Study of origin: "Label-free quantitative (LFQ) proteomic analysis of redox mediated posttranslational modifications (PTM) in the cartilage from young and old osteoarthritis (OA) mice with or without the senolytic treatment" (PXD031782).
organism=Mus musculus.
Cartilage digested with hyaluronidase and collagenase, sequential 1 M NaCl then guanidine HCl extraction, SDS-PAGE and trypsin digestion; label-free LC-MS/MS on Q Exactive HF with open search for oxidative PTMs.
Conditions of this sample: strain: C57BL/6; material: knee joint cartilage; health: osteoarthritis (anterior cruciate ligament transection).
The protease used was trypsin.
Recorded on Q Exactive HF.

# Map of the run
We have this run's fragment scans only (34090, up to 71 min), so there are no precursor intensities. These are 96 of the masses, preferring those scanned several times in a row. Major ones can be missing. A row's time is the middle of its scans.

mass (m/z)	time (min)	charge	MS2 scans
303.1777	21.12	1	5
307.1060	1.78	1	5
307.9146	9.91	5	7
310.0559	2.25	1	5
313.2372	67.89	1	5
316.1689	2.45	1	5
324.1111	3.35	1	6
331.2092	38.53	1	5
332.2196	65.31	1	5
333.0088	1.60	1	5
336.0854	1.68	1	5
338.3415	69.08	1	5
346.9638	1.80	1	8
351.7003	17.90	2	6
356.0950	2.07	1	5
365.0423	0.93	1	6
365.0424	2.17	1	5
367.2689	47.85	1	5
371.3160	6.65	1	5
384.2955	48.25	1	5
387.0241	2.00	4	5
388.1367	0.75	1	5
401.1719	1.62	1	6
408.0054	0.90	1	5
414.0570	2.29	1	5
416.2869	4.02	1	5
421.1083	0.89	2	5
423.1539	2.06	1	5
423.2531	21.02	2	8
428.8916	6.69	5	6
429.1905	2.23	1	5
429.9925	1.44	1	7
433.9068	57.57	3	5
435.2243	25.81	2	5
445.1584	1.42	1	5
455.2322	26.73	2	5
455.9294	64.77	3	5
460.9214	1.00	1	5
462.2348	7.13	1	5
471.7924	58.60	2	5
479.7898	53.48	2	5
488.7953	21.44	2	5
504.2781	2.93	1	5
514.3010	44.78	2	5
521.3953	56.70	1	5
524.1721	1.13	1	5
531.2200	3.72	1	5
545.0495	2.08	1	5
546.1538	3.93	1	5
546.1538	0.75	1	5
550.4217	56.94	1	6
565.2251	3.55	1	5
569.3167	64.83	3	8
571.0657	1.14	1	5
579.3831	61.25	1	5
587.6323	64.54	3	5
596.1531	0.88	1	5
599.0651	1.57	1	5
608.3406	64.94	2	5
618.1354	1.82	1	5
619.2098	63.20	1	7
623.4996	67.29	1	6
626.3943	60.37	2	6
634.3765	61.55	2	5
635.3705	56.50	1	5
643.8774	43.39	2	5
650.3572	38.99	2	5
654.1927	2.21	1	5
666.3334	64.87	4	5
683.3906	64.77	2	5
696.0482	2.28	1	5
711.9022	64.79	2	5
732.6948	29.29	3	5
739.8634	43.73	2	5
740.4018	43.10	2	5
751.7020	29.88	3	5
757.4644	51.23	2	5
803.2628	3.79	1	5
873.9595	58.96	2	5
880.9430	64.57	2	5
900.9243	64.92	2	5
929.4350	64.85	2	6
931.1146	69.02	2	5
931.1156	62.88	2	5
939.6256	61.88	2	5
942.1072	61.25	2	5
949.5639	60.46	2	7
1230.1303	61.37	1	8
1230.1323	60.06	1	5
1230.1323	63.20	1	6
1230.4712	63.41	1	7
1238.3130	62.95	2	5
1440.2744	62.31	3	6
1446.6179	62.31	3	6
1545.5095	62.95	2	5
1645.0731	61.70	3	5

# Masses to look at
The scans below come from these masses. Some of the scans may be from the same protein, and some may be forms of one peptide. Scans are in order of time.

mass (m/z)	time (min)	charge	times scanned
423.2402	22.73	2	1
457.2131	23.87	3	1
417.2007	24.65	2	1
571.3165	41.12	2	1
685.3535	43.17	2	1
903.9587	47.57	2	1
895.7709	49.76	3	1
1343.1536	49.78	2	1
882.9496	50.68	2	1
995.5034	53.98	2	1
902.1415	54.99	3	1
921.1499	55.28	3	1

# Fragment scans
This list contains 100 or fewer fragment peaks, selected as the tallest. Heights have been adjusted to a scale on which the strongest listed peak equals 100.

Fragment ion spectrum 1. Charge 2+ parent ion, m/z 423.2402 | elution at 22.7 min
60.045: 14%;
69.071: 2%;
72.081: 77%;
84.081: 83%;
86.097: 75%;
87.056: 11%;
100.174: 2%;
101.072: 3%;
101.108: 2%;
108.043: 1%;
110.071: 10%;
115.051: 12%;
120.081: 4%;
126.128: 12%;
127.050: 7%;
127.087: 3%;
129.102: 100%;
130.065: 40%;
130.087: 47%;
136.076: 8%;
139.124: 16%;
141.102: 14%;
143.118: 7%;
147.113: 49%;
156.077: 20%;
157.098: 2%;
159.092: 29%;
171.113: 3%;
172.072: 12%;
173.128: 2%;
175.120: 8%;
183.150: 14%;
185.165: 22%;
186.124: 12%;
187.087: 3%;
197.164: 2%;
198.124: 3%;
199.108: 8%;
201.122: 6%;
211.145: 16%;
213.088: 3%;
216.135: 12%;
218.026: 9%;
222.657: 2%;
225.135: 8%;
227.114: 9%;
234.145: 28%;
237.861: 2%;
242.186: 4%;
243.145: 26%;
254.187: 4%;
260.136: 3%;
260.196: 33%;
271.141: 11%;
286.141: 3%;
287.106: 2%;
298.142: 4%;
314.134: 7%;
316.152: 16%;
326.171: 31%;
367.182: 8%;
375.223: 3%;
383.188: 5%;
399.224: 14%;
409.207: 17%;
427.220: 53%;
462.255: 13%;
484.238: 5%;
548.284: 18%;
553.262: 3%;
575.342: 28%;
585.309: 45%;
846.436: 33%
Likeliest peptide: GGGVISDLK
Posterior probability: 99%
Labelled peaks:
129.10,y1-18
84.08,Imm-K-17
72.08,Imm-V
86.10,Imm-L/I
147.11,y1
130.09,y1-17
260.20,y2
575.34,y5
243.15,a4
316.15,ISD internal
60.05,Imm-S
462.26,y4
172.07,b3
115.05,b2
87.06,a2
271.14,b4
242.19,y2-18
298.14,ISD-18 internal
375.22,y3
101.11,Imm-K

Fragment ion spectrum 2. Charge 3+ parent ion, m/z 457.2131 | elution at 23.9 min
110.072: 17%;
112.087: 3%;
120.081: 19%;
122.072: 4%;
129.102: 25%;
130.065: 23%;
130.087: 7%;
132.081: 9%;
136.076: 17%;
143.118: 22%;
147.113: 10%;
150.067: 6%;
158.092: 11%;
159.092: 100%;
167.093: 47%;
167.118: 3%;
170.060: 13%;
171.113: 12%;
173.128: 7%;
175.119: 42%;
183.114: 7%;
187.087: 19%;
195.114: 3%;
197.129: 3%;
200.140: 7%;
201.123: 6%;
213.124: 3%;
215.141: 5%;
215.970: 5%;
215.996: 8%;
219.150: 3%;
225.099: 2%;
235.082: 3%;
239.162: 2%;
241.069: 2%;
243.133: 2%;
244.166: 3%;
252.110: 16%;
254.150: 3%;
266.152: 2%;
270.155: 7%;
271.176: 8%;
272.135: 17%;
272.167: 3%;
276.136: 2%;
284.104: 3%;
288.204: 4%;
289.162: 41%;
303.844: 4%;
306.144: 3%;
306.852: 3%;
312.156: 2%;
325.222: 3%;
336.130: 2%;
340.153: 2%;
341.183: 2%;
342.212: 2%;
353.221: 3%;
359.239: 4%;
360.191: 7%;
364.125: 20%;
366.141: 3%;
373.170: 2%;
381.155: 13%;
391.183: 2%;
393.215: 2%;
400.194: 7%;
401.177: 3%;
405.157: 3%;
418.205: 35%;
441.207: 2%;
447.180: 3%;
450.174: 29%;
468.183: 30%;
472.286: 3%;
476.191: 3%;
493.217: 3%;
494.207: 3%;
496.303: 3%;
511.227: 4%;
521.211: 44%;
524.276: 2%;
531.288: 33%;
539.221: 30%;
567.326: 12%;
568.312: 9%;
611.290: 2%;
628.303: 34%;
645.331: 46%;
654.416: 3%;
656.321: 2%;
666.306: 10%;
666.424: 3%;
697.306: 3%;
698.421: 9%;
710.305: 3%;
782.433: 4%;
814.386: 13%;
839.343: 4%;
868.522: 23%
Likeliest peptide: (cam)-HGESAWNLENR
Posterior probability: 70%
Not ruled out: other, probability 30%
Labelled peaks:
159.09,Imm-W
167.09,a1
645.33,y5
521.21,b5-18
175.12,y1
289.16,y2
418.21,y3
628.30,y5-17
531.29,y4
539.22,b5
468.18,b4
450.17,b4-18
110.07,Imm-H
272.14,y2-17
252.11,b2
381.16,b3
814.39,y6-17
158.09,y1-17
400.19,y3-18
215.14,LE-28 internal
839.34,b7
511.23,a5
112.09,Imm-R-17
401.18,y3-17
243.13,LE internal

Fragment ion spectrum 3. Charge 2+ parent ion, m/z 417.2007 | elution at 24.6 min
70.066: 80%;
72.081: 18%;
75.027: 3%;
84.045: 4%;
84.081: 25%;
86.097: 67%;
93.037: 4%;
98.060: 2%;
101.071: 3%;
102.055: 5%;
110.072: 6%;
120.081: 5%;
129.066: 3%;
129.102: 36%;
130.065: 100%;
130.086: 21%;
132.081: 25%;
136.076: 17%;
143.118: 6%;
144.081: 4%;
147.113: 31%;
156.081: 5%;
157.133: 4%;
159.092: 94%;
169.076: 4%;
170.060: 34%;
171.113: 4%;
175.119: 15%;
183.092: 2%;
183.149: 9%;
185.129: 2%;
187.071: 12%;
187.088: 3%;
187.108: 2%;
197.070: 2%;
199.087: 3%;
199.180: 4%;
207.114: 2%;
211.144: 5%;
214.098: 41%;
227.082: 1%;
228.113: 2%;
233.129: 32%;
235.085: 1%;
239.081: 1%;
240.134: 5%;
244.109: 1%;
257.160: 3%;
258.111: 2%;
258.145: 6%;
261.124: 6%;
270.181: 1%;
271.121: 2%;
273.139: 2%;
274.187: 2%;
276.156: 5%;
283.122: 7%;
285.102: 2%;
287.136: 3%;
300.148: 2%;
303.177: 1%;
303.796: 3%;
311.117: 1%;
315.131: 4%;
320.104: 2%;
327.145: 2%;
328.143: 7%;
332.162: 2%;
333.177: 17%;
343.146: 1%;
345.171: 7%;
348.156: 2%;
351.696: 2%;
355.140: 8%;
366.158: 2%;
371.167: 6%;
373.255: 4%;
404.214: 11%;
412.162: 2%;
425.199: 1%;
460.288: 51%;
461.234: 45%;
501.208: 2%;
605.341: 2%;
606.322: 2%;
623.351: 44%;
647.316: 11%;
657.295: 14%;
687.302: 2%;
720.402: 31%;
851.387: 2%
Likeliest peptide: WWGAGEK
Posterior probability: 99%
Labelled peaks:
159.09,Imm-W
461.23,y5
129.10,y1-18
147.11,y1
84.08,Imm-K-17
130.09,y1-17
333.18,y3
647.32,y6
404.21,y4
345.17,a2
258.15,y2-18
102.06,Imm-E
276.16,y2
84.05,Imm-E-18
315.13,GAGE internal

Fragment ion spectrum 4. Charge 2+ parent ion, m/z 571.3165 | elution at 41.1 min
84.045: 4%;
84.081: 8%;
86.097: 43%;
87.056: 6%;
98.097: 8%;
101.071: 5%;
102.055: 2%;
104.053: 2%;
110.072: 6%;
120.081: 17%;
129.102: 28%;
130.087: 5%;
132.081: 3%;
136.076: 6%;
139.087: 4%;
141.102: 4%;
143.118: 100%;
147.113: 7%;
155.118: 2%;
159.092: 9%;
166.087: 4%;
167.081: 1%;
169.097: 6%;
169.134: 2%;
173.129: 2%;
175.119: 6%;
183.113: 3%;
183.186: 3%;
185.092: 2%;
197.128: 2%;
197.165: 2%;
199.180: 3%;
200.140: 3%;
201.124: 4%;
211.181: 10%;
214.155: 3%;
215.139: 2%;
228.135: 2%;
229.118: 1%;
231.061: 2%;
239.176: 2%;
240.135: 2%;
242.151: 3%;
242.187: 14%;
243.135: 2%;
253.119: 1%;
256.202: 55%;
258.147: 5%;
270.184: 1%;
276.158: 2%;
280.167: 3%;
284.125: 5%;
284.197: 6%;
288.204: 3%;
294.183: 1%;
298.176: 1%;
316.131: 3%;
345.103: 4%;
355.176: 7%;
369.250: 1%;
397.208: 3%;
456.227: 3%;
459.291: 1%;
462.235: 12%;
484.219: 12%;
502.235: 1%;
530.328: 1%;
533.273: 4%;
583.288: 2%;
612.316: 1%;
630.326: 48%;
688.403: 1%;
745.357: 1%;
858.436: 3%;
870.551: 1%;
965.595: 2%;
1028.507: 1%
Likeliest peptide: none found

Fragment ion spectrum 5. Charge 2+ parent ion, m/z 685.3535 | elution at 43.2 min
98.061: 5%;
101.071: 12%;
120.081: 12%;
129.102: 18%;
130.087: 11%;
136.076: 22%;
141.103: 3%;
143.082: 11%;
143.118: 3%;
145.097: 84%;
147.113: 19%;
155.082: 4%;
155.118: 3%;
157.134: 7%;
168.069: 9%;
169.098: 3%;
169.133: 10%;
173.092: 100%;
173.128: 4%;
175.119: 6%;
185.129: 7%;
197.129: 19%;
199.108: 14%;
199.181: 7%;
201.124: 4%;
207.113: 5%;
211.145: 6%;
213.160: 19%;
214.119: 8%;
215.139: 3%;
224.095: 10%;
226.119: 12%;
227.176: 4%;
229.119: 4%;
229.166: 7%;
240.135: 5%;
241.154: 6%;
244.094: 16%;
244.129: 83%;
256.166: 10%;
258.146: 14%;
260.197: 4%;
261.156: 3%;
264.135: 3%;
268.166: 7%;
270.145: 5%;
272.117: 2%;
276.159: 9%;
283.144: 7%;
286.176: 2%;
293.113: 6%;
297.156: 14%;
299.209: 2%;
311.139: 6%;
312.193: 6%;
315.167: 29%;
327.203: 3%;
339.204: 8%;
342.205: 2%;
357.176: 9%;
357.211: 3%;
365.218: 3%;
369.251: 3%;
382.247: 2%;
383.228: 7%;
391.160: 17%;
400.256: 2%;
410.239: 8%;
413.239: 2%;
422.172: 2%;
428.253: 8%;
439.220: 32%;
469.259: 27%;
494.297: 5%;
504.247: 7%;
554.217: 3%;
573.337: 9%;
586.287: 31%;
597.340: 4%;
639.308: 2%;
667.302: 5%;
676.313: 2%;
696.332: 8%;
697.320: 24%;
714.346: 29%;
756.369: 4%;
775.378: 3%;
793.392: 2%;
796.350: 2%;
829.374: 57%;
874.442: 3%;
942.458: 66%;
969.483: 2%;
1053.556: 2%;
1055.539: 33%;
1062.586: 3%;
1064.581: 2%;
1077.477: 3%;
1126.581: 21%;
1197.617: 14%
Likeliest peptide: TAAALLDQFYEK
Posterior probability: 99%
Labelled peaks:
173.09,b2
145.10,a2
244.13,b3
942.46,y7
829.37,y6
1055.54,y8
439.22,y3
586.29,y4
315.17,b4
714.35,y5
697.32,y5-17
136.08,Imm-Y
1126.58,y9
147.11,y1
129.10,y1-18
391.16,DQF internal
244.09,DQ internal
1197.62,y10
258.15,y2-18
297.16,b4-18
120.08,Imm-F
101.07,Imm-Q
226.12,b3-18
143.08,AA internal
130.09,y1-17
256.17,AAL internal
276.16,y2
357.18,LDQ internal
428.25,b5
410.24,b5-18
214.12,AAA internal
696.33,y5-18
157.13,AL-28 internal
283.14,FY-28 internal
199.18,LL-28 internal
185.13,AL internal
504.25,LDQF internal
311.14,FY internal
293.11,YE internal
229.12,LD internal
227.18,LL internal
201.12,LD-28 internal
155.08,b2-18
327.20,AAAL internal
369.25,AALL internal
400.26,a5
342.21,LLD internal
413.24,ALLD internal

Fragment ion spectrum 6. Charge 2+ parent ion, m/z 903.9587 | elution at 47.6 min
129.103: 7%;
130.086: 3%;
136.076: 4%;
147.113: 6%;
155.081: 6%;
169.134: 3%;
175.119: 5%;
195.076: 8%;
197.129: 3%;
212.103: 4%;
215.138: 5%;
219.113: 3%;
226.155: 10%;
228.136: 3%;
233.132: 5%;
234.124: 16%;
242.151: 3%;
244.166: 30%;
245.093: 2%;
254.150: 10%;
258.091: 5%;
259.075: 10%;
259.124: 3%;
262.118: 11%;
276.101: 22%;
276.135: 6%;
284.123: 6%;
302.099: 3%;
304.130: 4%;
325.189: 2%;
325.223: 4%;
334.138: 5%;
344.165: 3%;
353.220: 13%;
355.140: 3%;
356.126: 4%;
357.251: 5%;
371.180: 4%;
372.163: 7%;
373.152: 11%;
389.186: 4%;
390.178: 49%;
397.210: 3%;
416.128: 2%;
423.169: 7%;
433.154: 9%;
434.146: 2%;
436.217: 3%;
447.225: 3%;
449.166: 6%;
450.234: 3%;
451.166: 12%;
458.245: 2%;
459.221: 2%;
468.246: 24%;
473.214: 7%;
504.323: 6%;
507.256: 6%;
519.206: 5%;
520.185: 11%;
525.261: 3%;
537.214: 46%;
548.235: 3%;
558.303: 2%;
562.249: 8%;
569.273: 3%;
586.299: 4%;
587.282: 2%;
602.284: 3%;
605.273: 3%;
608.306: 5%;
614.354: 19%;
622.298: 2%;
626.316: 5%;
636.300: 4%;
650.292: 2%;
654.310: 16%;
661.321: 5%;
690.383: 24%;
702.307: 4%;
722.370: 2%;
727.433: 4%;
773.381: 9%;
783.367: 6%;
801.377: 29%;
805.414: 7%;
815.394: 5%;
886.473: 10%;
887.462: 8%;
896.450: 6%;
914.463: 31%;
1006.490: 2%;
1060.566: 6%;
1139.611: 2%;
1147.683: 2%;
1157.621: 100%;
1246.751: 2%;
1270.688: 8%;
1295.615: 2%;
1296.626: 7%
Likeliest peptide: NFQM(ox)IPGVVDGEFLPK
Posterior probability: 99%
Labelled peaks:
1157.62,y11
390.18,b3
537.21,b4
244.17,y2
468.25,PGVVD internal
690.38,y6
276.10,QM(ox) internal
234.12,a2
353.22,PGVV internal
262.12,b2
373.15,b3-17
520.19,b4-17
886.47,y8-18
254.15,PGV internal
226.16,y2-18
129.10,y1-18
423.17,FQM(ox) internal
372.16,b3-18
805.41,y7
473.21,b4-64
504.32,y4
1060.57,y10
449.17,DGEF internal
155.08,PG internal
147.11,y1
276.14,FQ internal
519.21,b4-18
357.25,y3
334.14,GEF internal
586.30,b5-64
389.19,QM(ox)I internal
302.10,DGE internal
447.23,GEFL internal
130.09,y1-17
245.09,b2-17
1139.61,y11-18
622.30,a5
650.29,b5

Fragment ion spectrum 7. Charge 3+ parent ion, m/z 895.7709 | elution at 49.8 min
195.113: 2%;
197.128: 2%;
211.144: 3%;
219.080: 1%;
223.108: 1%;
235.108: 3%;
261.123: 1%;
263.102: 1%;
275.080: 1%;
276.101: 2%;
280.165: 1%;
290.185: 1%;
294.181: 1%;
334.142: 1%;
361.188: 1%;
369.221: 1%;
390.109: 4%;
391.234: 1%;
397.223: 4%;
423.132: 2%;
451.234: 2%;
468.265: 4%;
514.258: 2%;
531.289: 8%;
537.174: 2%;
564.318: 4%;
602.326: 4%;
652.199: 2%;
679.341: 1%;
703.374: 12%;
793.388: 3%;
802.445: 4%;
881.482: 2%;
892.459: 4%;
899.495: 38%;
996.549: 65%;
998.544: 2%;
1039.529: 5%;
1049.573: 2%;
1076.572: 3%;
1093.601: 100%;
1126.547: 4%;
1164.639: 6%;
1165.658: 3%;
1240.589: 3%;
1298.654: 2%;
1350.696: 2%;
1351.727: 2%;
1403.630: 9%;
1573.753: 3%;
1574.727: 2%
Likeliest peptide: DFC(cam)NDLSTTAPLWAPPPVTAPGTTR
Posterior probability: 99%
Labelled peaks:
1093.60,y11
996.55,y10
899.50,y9
703.37,y7
531.29,y5
1164.64,y12
802.45,y8
390.11,C(cam)ND internal
602.33,y6
397.22,PLW internal
211.14,PL internal
235.11,a2
1076.57,y11-17
652.20,b5
195.11,PP internal
423.13,b3
537.17,b4
881.48,y9-18
197.13,PV internal
514.26,y5-17
294.18,PPV internal
275.08,C(cam)N internal
391.23,PPPV internal
263.10,b2

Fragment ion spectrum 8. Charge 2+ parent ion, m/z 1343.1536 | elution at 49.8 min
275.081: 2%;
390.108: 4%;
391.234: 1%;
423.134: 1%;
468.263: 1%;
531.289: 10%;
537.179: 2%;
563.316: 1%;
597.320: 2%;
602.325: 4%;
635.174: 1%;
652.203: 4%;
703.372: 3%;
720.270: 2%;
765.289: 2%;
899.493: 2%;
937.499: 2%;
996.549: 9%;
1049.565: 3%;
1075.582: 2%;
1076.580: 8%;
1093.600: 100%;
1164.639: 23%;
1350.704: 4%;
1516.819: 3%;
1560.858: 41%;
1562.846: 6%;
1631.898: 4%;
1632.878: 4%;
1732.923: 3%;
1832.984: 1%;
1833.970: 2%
Same neutral mass as scan 7, in a different charge state and at about the same time. The peaks in common include that scan's b5, y5, y6, y7, y9, y10, y11 and y12.
Likeliest peptide: DFC(cam)NDLSTTAPLWAPPPVTAPGTTR
Posterior probability: 99%
Labelled peaks:
1093.60,y11
1560.86,y15
1164.64,y12
531.29,y5
996.55,y10
1076.58,y11-17
390.11,C(cam)ND internal
1350.70,y13
1631.90,y16
602.33,y6
652.20,b5
703.37,y7
1732.92,y17
537.18,b4
1833.97,y18
899.49,y9
765.29,b6
1075.58,y11-18
275.08,C(cam)N internal
423.13,b3
635.17,b5-17
391.23,PPPV internal
563.32,PPPVTA internal
468.26,APLW internal

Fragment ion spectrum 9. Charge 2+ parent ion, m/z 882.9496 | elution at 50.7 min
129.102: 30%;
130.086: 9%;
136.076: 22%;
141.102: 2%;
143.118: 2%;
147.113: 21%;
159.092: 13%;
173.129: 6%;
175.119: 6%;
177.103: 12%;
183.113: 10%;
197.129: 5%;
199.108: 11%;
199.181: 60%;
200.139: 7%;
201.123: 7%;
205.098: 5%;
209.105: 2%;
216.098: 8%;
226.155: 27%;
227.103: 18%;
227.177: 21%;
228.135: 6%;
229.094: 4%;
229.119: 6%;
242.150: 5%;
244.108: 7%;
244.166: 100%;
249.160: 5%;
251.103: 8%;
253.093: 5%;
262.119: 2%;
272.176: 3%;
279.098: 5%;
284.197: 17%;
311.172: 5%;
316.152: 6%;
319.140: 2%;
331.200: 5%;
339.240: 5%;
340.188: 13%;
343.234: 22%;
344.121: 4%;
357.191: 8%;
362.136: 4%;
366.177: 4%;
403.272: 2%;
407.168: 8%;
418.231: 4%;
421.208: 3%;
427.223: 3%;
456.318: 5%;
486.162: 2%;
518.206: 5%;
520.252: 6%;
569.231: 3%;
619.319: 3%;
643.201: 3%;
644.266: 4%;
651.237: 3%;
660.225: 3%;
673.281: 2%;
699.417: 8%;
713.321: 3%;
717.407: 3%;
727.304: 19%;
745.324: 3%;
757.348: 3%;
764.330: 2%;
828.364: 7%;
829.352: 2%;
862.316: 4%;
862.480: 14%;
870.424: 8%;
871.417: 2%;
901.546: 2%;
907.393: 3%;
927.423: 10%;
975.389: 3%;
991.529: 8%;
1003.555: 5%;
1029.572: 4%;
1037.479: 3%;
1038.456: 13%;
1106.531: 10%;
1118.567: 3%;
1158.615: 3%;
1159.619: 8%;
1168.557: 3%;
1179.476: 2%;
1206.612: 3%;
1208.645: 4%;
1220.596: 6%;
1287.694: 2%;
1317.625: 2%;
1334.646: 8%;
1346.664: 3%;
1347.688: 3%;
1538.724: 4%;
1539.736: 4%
Likeliest peptide: IIGFNNDEYGWIVPK
Posterior probability: 99%
Labelled peaks:
244.17,y2
199.18,a2
129.10,y1-18
226.16,y2-18
343.23,y3
136.08,Imm-Y
147.11,y1
227.18,b2
284.20,b3
862.48,y7
159.09,Imm-W
177.10,GF-28 internal
130.09,y1-17
699.42,y6
991.53,y8
357.19,GWI internal
1334.65,y11
407.17,YGW internal
244.11,GW internal
1220.60,y10
520.25,YGWI internal
205.10,GF internal
456.32,y4
197.13,VP internal
344.12,NND internal
1539.74,y13+i
229.09,NN internal
1538.72,y13
757.35,b7-17
262.12,FN internal
1317.63,y11-17
319.14,GFN internal

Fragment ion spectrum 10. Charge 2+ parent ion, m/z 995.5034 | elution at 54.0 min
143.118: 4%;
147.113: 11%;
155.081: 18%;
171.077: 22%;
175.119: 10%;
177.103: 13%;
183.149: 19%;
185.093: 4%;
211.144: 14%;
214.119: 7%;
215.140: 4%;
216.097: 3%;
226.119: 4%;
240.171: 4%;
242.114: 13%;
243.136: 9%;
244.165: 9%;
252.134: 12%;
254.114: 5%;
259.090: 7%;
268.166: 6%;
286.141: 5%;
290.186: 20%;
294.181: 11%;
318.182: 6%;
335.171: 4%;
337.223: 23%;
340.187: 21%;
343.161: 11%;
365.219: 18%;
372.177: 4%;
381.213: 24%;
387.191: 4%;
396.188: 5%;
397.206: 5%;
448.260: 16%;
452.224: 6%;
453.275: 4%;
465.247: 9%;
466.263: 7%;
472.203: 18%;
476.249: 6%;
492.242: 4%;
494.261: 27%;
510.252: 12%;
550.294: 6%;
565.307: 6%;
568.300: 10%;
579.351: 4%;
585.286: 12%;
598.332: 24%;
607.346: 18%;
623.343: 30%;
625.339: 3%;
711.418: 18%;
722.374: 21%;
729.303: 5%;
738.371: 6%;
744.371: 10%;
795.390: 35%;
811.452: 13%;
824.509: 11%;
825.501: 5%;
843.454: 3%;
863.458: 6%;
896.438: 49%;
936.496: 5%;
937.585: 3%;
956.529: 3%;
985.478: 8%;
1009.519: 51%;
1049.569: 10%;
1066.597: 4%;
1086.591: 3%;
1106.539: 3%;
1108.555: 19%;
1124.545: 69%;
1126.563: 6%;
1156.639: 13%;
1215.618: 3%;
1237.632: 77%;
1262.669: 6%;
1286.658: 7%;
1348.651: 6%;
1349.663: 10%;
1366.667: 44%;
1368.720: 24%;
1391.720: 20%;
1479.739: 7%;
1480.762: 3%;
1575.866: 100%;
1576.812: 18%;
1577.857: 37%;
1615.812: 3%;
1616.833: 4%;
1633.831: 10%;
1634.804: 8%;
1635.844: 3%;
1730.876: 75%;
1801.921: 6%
Likeliest peptide: STAPGPLELDLTGDLESFK
Posterior probability: 99%
Labelled peaks:
1237.63,y11
1730.88,y16
1124.55,y10
1009.52,y9
896.44,y8
1366.67,y12
795.39,y7
623.34,y5
494.26,PGPLE internal
381.21,y3
171.08,b2-18
340.19,PLE internal
183.15,PL-28 internal
155.08,PG internal
607.35,PGPLEL internal
365.22,PGPL internal
1576.81,y14
211.14,PL internal
242.11,b3-18
510.25,y4
252.13,PGP internal
147.11,y1
294.18,y2
1349.66,b14-18
1633.83,y15
568.30,PLELD internal
243.14,LE internal
1479.74,y13
268.17,GPL internal
1801.92,y17
1348.65,y12-18
738.37,y6
397.21,GPLE internal
286.14,GDL internal
396.19,b5-18
492.24,y4-18
215.14,LT internal
226.12,APG internal
1480.76,b15
1615.81,y15-18
1106.54,y10-18

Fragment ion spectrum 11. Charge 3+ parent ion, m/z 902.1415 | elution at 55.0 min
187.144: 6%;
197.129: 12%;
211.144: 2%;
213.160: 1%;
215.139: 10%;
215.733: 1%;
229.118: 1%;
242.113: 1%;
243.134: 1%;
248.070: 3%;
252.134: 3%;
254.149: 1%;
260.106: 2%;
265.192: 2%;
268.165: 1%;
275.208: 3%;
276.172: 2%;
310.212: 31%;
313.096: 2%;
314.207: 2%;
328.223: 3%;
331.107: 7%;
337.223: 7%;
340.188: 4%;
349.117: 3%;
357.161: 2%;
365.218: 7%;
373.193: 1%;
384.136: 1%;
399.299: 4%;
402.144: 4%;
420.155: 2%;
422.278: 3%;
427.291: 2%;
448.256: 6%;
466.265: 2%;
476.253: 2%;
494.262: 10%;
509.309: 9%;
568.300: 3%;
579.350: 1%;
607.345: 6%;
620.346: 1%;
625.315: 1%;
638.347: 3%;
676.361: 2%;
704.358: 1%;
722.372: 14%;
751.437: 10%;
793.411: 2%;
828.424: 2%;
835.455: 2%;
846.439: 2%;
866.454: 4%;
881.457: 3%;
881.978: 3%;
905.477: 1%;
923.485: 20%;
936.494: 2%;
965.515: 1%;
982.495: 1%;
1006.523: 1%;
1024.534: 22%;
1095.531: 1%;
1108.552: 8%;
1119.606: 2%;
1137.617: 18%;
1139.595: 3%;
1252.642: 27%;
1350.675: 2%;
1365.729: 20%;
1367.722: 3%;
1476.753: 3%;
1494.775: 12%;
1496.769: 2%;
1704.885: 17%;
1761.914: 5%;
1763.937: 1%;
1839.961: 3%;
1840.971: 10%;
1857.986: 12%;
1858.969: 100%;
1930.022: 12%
Likeliest peptide: LTLVC(cam)STAPGPLELDLTGDLESFKK
Posterior probability: 99%
Labelled peaks:
1858.97,y17
310.21,b3-18
1252.64,y11
1024.53,y9
1365.73,y12
923.49,y8
1137.62,y10
1494.78,y13
197.13,b2-18
1930.02,y18
494.26,PGPLE internal
215.14,b2
751.44,y6
1840.97,y17-18
509.31,y4
331.11,C(cam)ST-18 internal
365.22,PGPL internal
187.14,a2
607.35,PGPLEL internal
1761.91,y16
399.30,a4
340.19,PLE internal
866.45,y7
328.22,b3
1476.75,y13-18
568.30,PLELD internal
275.21,y2
252.13,PGP internal
638.35,y5
349.12,C(cam)ST internal
422.28,y3
248.07,C(cam)S internal
260.11,VC(cam) internal
427.29,b4
276.17,FK internal
211.14,PL internal
1119.61,y10-18
846.44,b8
314.21,TLV internal
420.16,C(cam)STA internal
828.42,b8-18
982.50,b10-18
213.16,LV internal
243.13,LE internal
268.17,GPL internal
965.52,y18^2
373.19,LVC(cam) internal
905.48,y8-18
1763.94,b17-18
620.35,y5-18
229.12,LD internal
1006.52,y9-18

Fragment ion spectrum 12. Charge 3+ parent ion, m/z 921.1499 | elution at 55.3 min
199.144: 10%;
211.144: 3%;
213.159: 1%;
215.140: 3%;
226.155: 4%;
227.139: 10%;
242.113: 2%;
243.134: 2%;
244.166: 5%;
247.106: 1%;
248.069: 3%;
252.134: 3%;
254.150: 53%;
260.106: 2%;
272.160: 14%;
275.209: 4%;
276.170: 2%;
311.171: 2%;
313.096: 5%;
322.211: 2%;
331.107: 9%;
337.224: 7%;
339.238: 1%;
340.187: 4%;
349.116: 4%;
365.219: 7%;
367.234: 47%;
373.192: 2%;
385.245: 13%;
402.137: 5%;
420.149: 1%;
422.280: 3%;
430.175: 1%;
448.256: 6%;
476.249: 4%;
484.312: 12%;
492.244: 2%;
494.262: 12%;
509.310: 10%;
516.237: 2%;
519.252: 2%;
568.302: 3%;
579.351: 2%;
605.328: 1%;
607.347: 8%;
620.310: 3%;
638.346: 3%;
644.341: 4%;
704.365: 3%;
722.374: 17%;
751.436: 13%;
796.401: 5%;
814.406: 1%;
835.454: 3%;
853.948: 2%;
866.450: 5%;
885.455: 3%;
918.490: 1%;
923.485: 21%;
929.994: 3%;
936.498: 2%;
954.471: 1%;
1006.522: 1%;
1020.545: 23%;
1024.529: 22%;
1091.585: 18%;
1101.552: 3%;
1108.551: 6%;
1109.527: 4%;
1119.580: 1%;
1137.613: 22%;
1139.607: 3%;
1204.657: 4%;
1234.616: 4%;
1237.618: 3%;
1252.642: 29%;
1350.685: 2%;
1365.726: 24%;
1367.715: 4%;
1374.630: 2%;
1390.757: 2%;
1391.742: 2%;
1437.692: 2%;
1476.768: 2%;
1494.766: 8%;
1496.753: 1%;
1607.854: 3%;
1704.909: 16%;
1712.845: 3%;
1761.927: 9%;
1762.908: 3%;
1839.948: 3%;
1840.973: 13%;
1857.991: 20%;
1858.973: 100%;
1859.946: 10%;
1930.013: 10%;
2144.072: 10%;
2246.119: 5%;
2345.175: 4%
Relative to scan 11, this peptide measures about 57.03 Da heavier. Recurring here: scan 11's y9, y10, y11, y12, y13, y16, y17 and y18. Shifted by that mass: scan 11's b2 to 272.16, b3 to 385.25, b4 to 484.31.
Likeliest peptide: (cam)-LTLVC(cam)STAPGPLELDLTGDLESFKK
Posterior probability: 75%
Not ruled out: other, probability 25%
Labelled peaks:
1858.97,y17
254.15,b2-18
367.23,b3-18
1252.64,y11
1365.73,y12
1024.53,y9
1137.61,y10
923.49,y8
1704.91,y15
272.16,b2
1840.97,y17-18
751.44,y6
385.25,b3
494.26,PGPLE internal
484.31,b4
1930.01,y18
509.31,y4
331.11,C(cam)ST-18 internal
1761.93,y16
607.35,PGPLEL internal
1494.77,y13
365.22,PGPL internal
244.17,a2
340.19,PLE internal
349.12,C(cam)ST internal
275.21,y2
644.34,b5
638.35,y5
211.14,PL internal
252.13,PGP internal
885.46,b8-18
568.30,PLELD internal
929.99,y17^2
1607.85,y14
215.14,TL internal
422.28,y3
248.07,C(cam)S internal
1476.77,y13-18
276.17,FK internal
373.19,LVC(cam) internal
260.11,VC(cam) internal
492.24,ESFK internal
243.13,LE internal
213.16,LV internal
814.41,b7-18
1006.52,y9-18

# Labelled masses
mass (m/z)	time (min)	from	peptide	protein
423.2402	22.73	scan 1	GGGVISDLK	Cd177
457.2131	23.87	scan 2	(cam)-HGESAWNLENR (uncertain)	Pgam1, if the peptide is right
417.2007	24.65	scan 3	WWGAGEK	Cd177
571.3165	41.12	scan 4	not assigned	-
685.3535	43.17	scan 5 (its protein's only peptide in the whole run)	TAAALLDQFYEK	Srpx (rests on one peptide)
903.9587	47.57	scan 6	NFQM(ox)IPGVVDGEFLPK	Ces2g
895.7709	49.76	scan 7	DFC(cam)NDLSTTAPLWAPPPVTAPGTTR	Cd177
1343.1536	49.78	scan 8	DFC(cam)NDLSTTAPLWAPPPVTAPGTTR	Cd177
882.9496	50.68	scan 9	IIGFNNDEYGWIVPK	Ces2g
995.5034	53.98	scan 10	STAPGPLELDLTGDLESFK	Arhgdia
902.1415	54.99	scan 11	LTLVC(cam)STAPGPLELDLTGDLESFKK	Arhgdia
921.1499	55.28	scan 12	(cam)-LTLVC(cam)STAPGPLELDLTGDLESFKK (uncertain)	Arhgdia, if the peptide is right

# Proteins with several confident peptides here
- Scans 1, 3, 7 and 8: 3 peptides of CD177 antigen (Cd177, Q8R2S8). These scans cover residues 42-48, 355-363 and 486-510 of its 817 residues.
- Scans 6 and 9: 2 peptides of Carboxylic ester hydrolase (Ces2g, E9PV38). These scans cover residues 307-322 and 339-353 of its 560 residues.
- Scans 10 and 11: 2 peptides of Rho GDP-dissociation inhibitor 1 (Arhgdia, Q99PT1). These scans cover residues 75-99 of its 204 residues. Scan 12 may belong here too.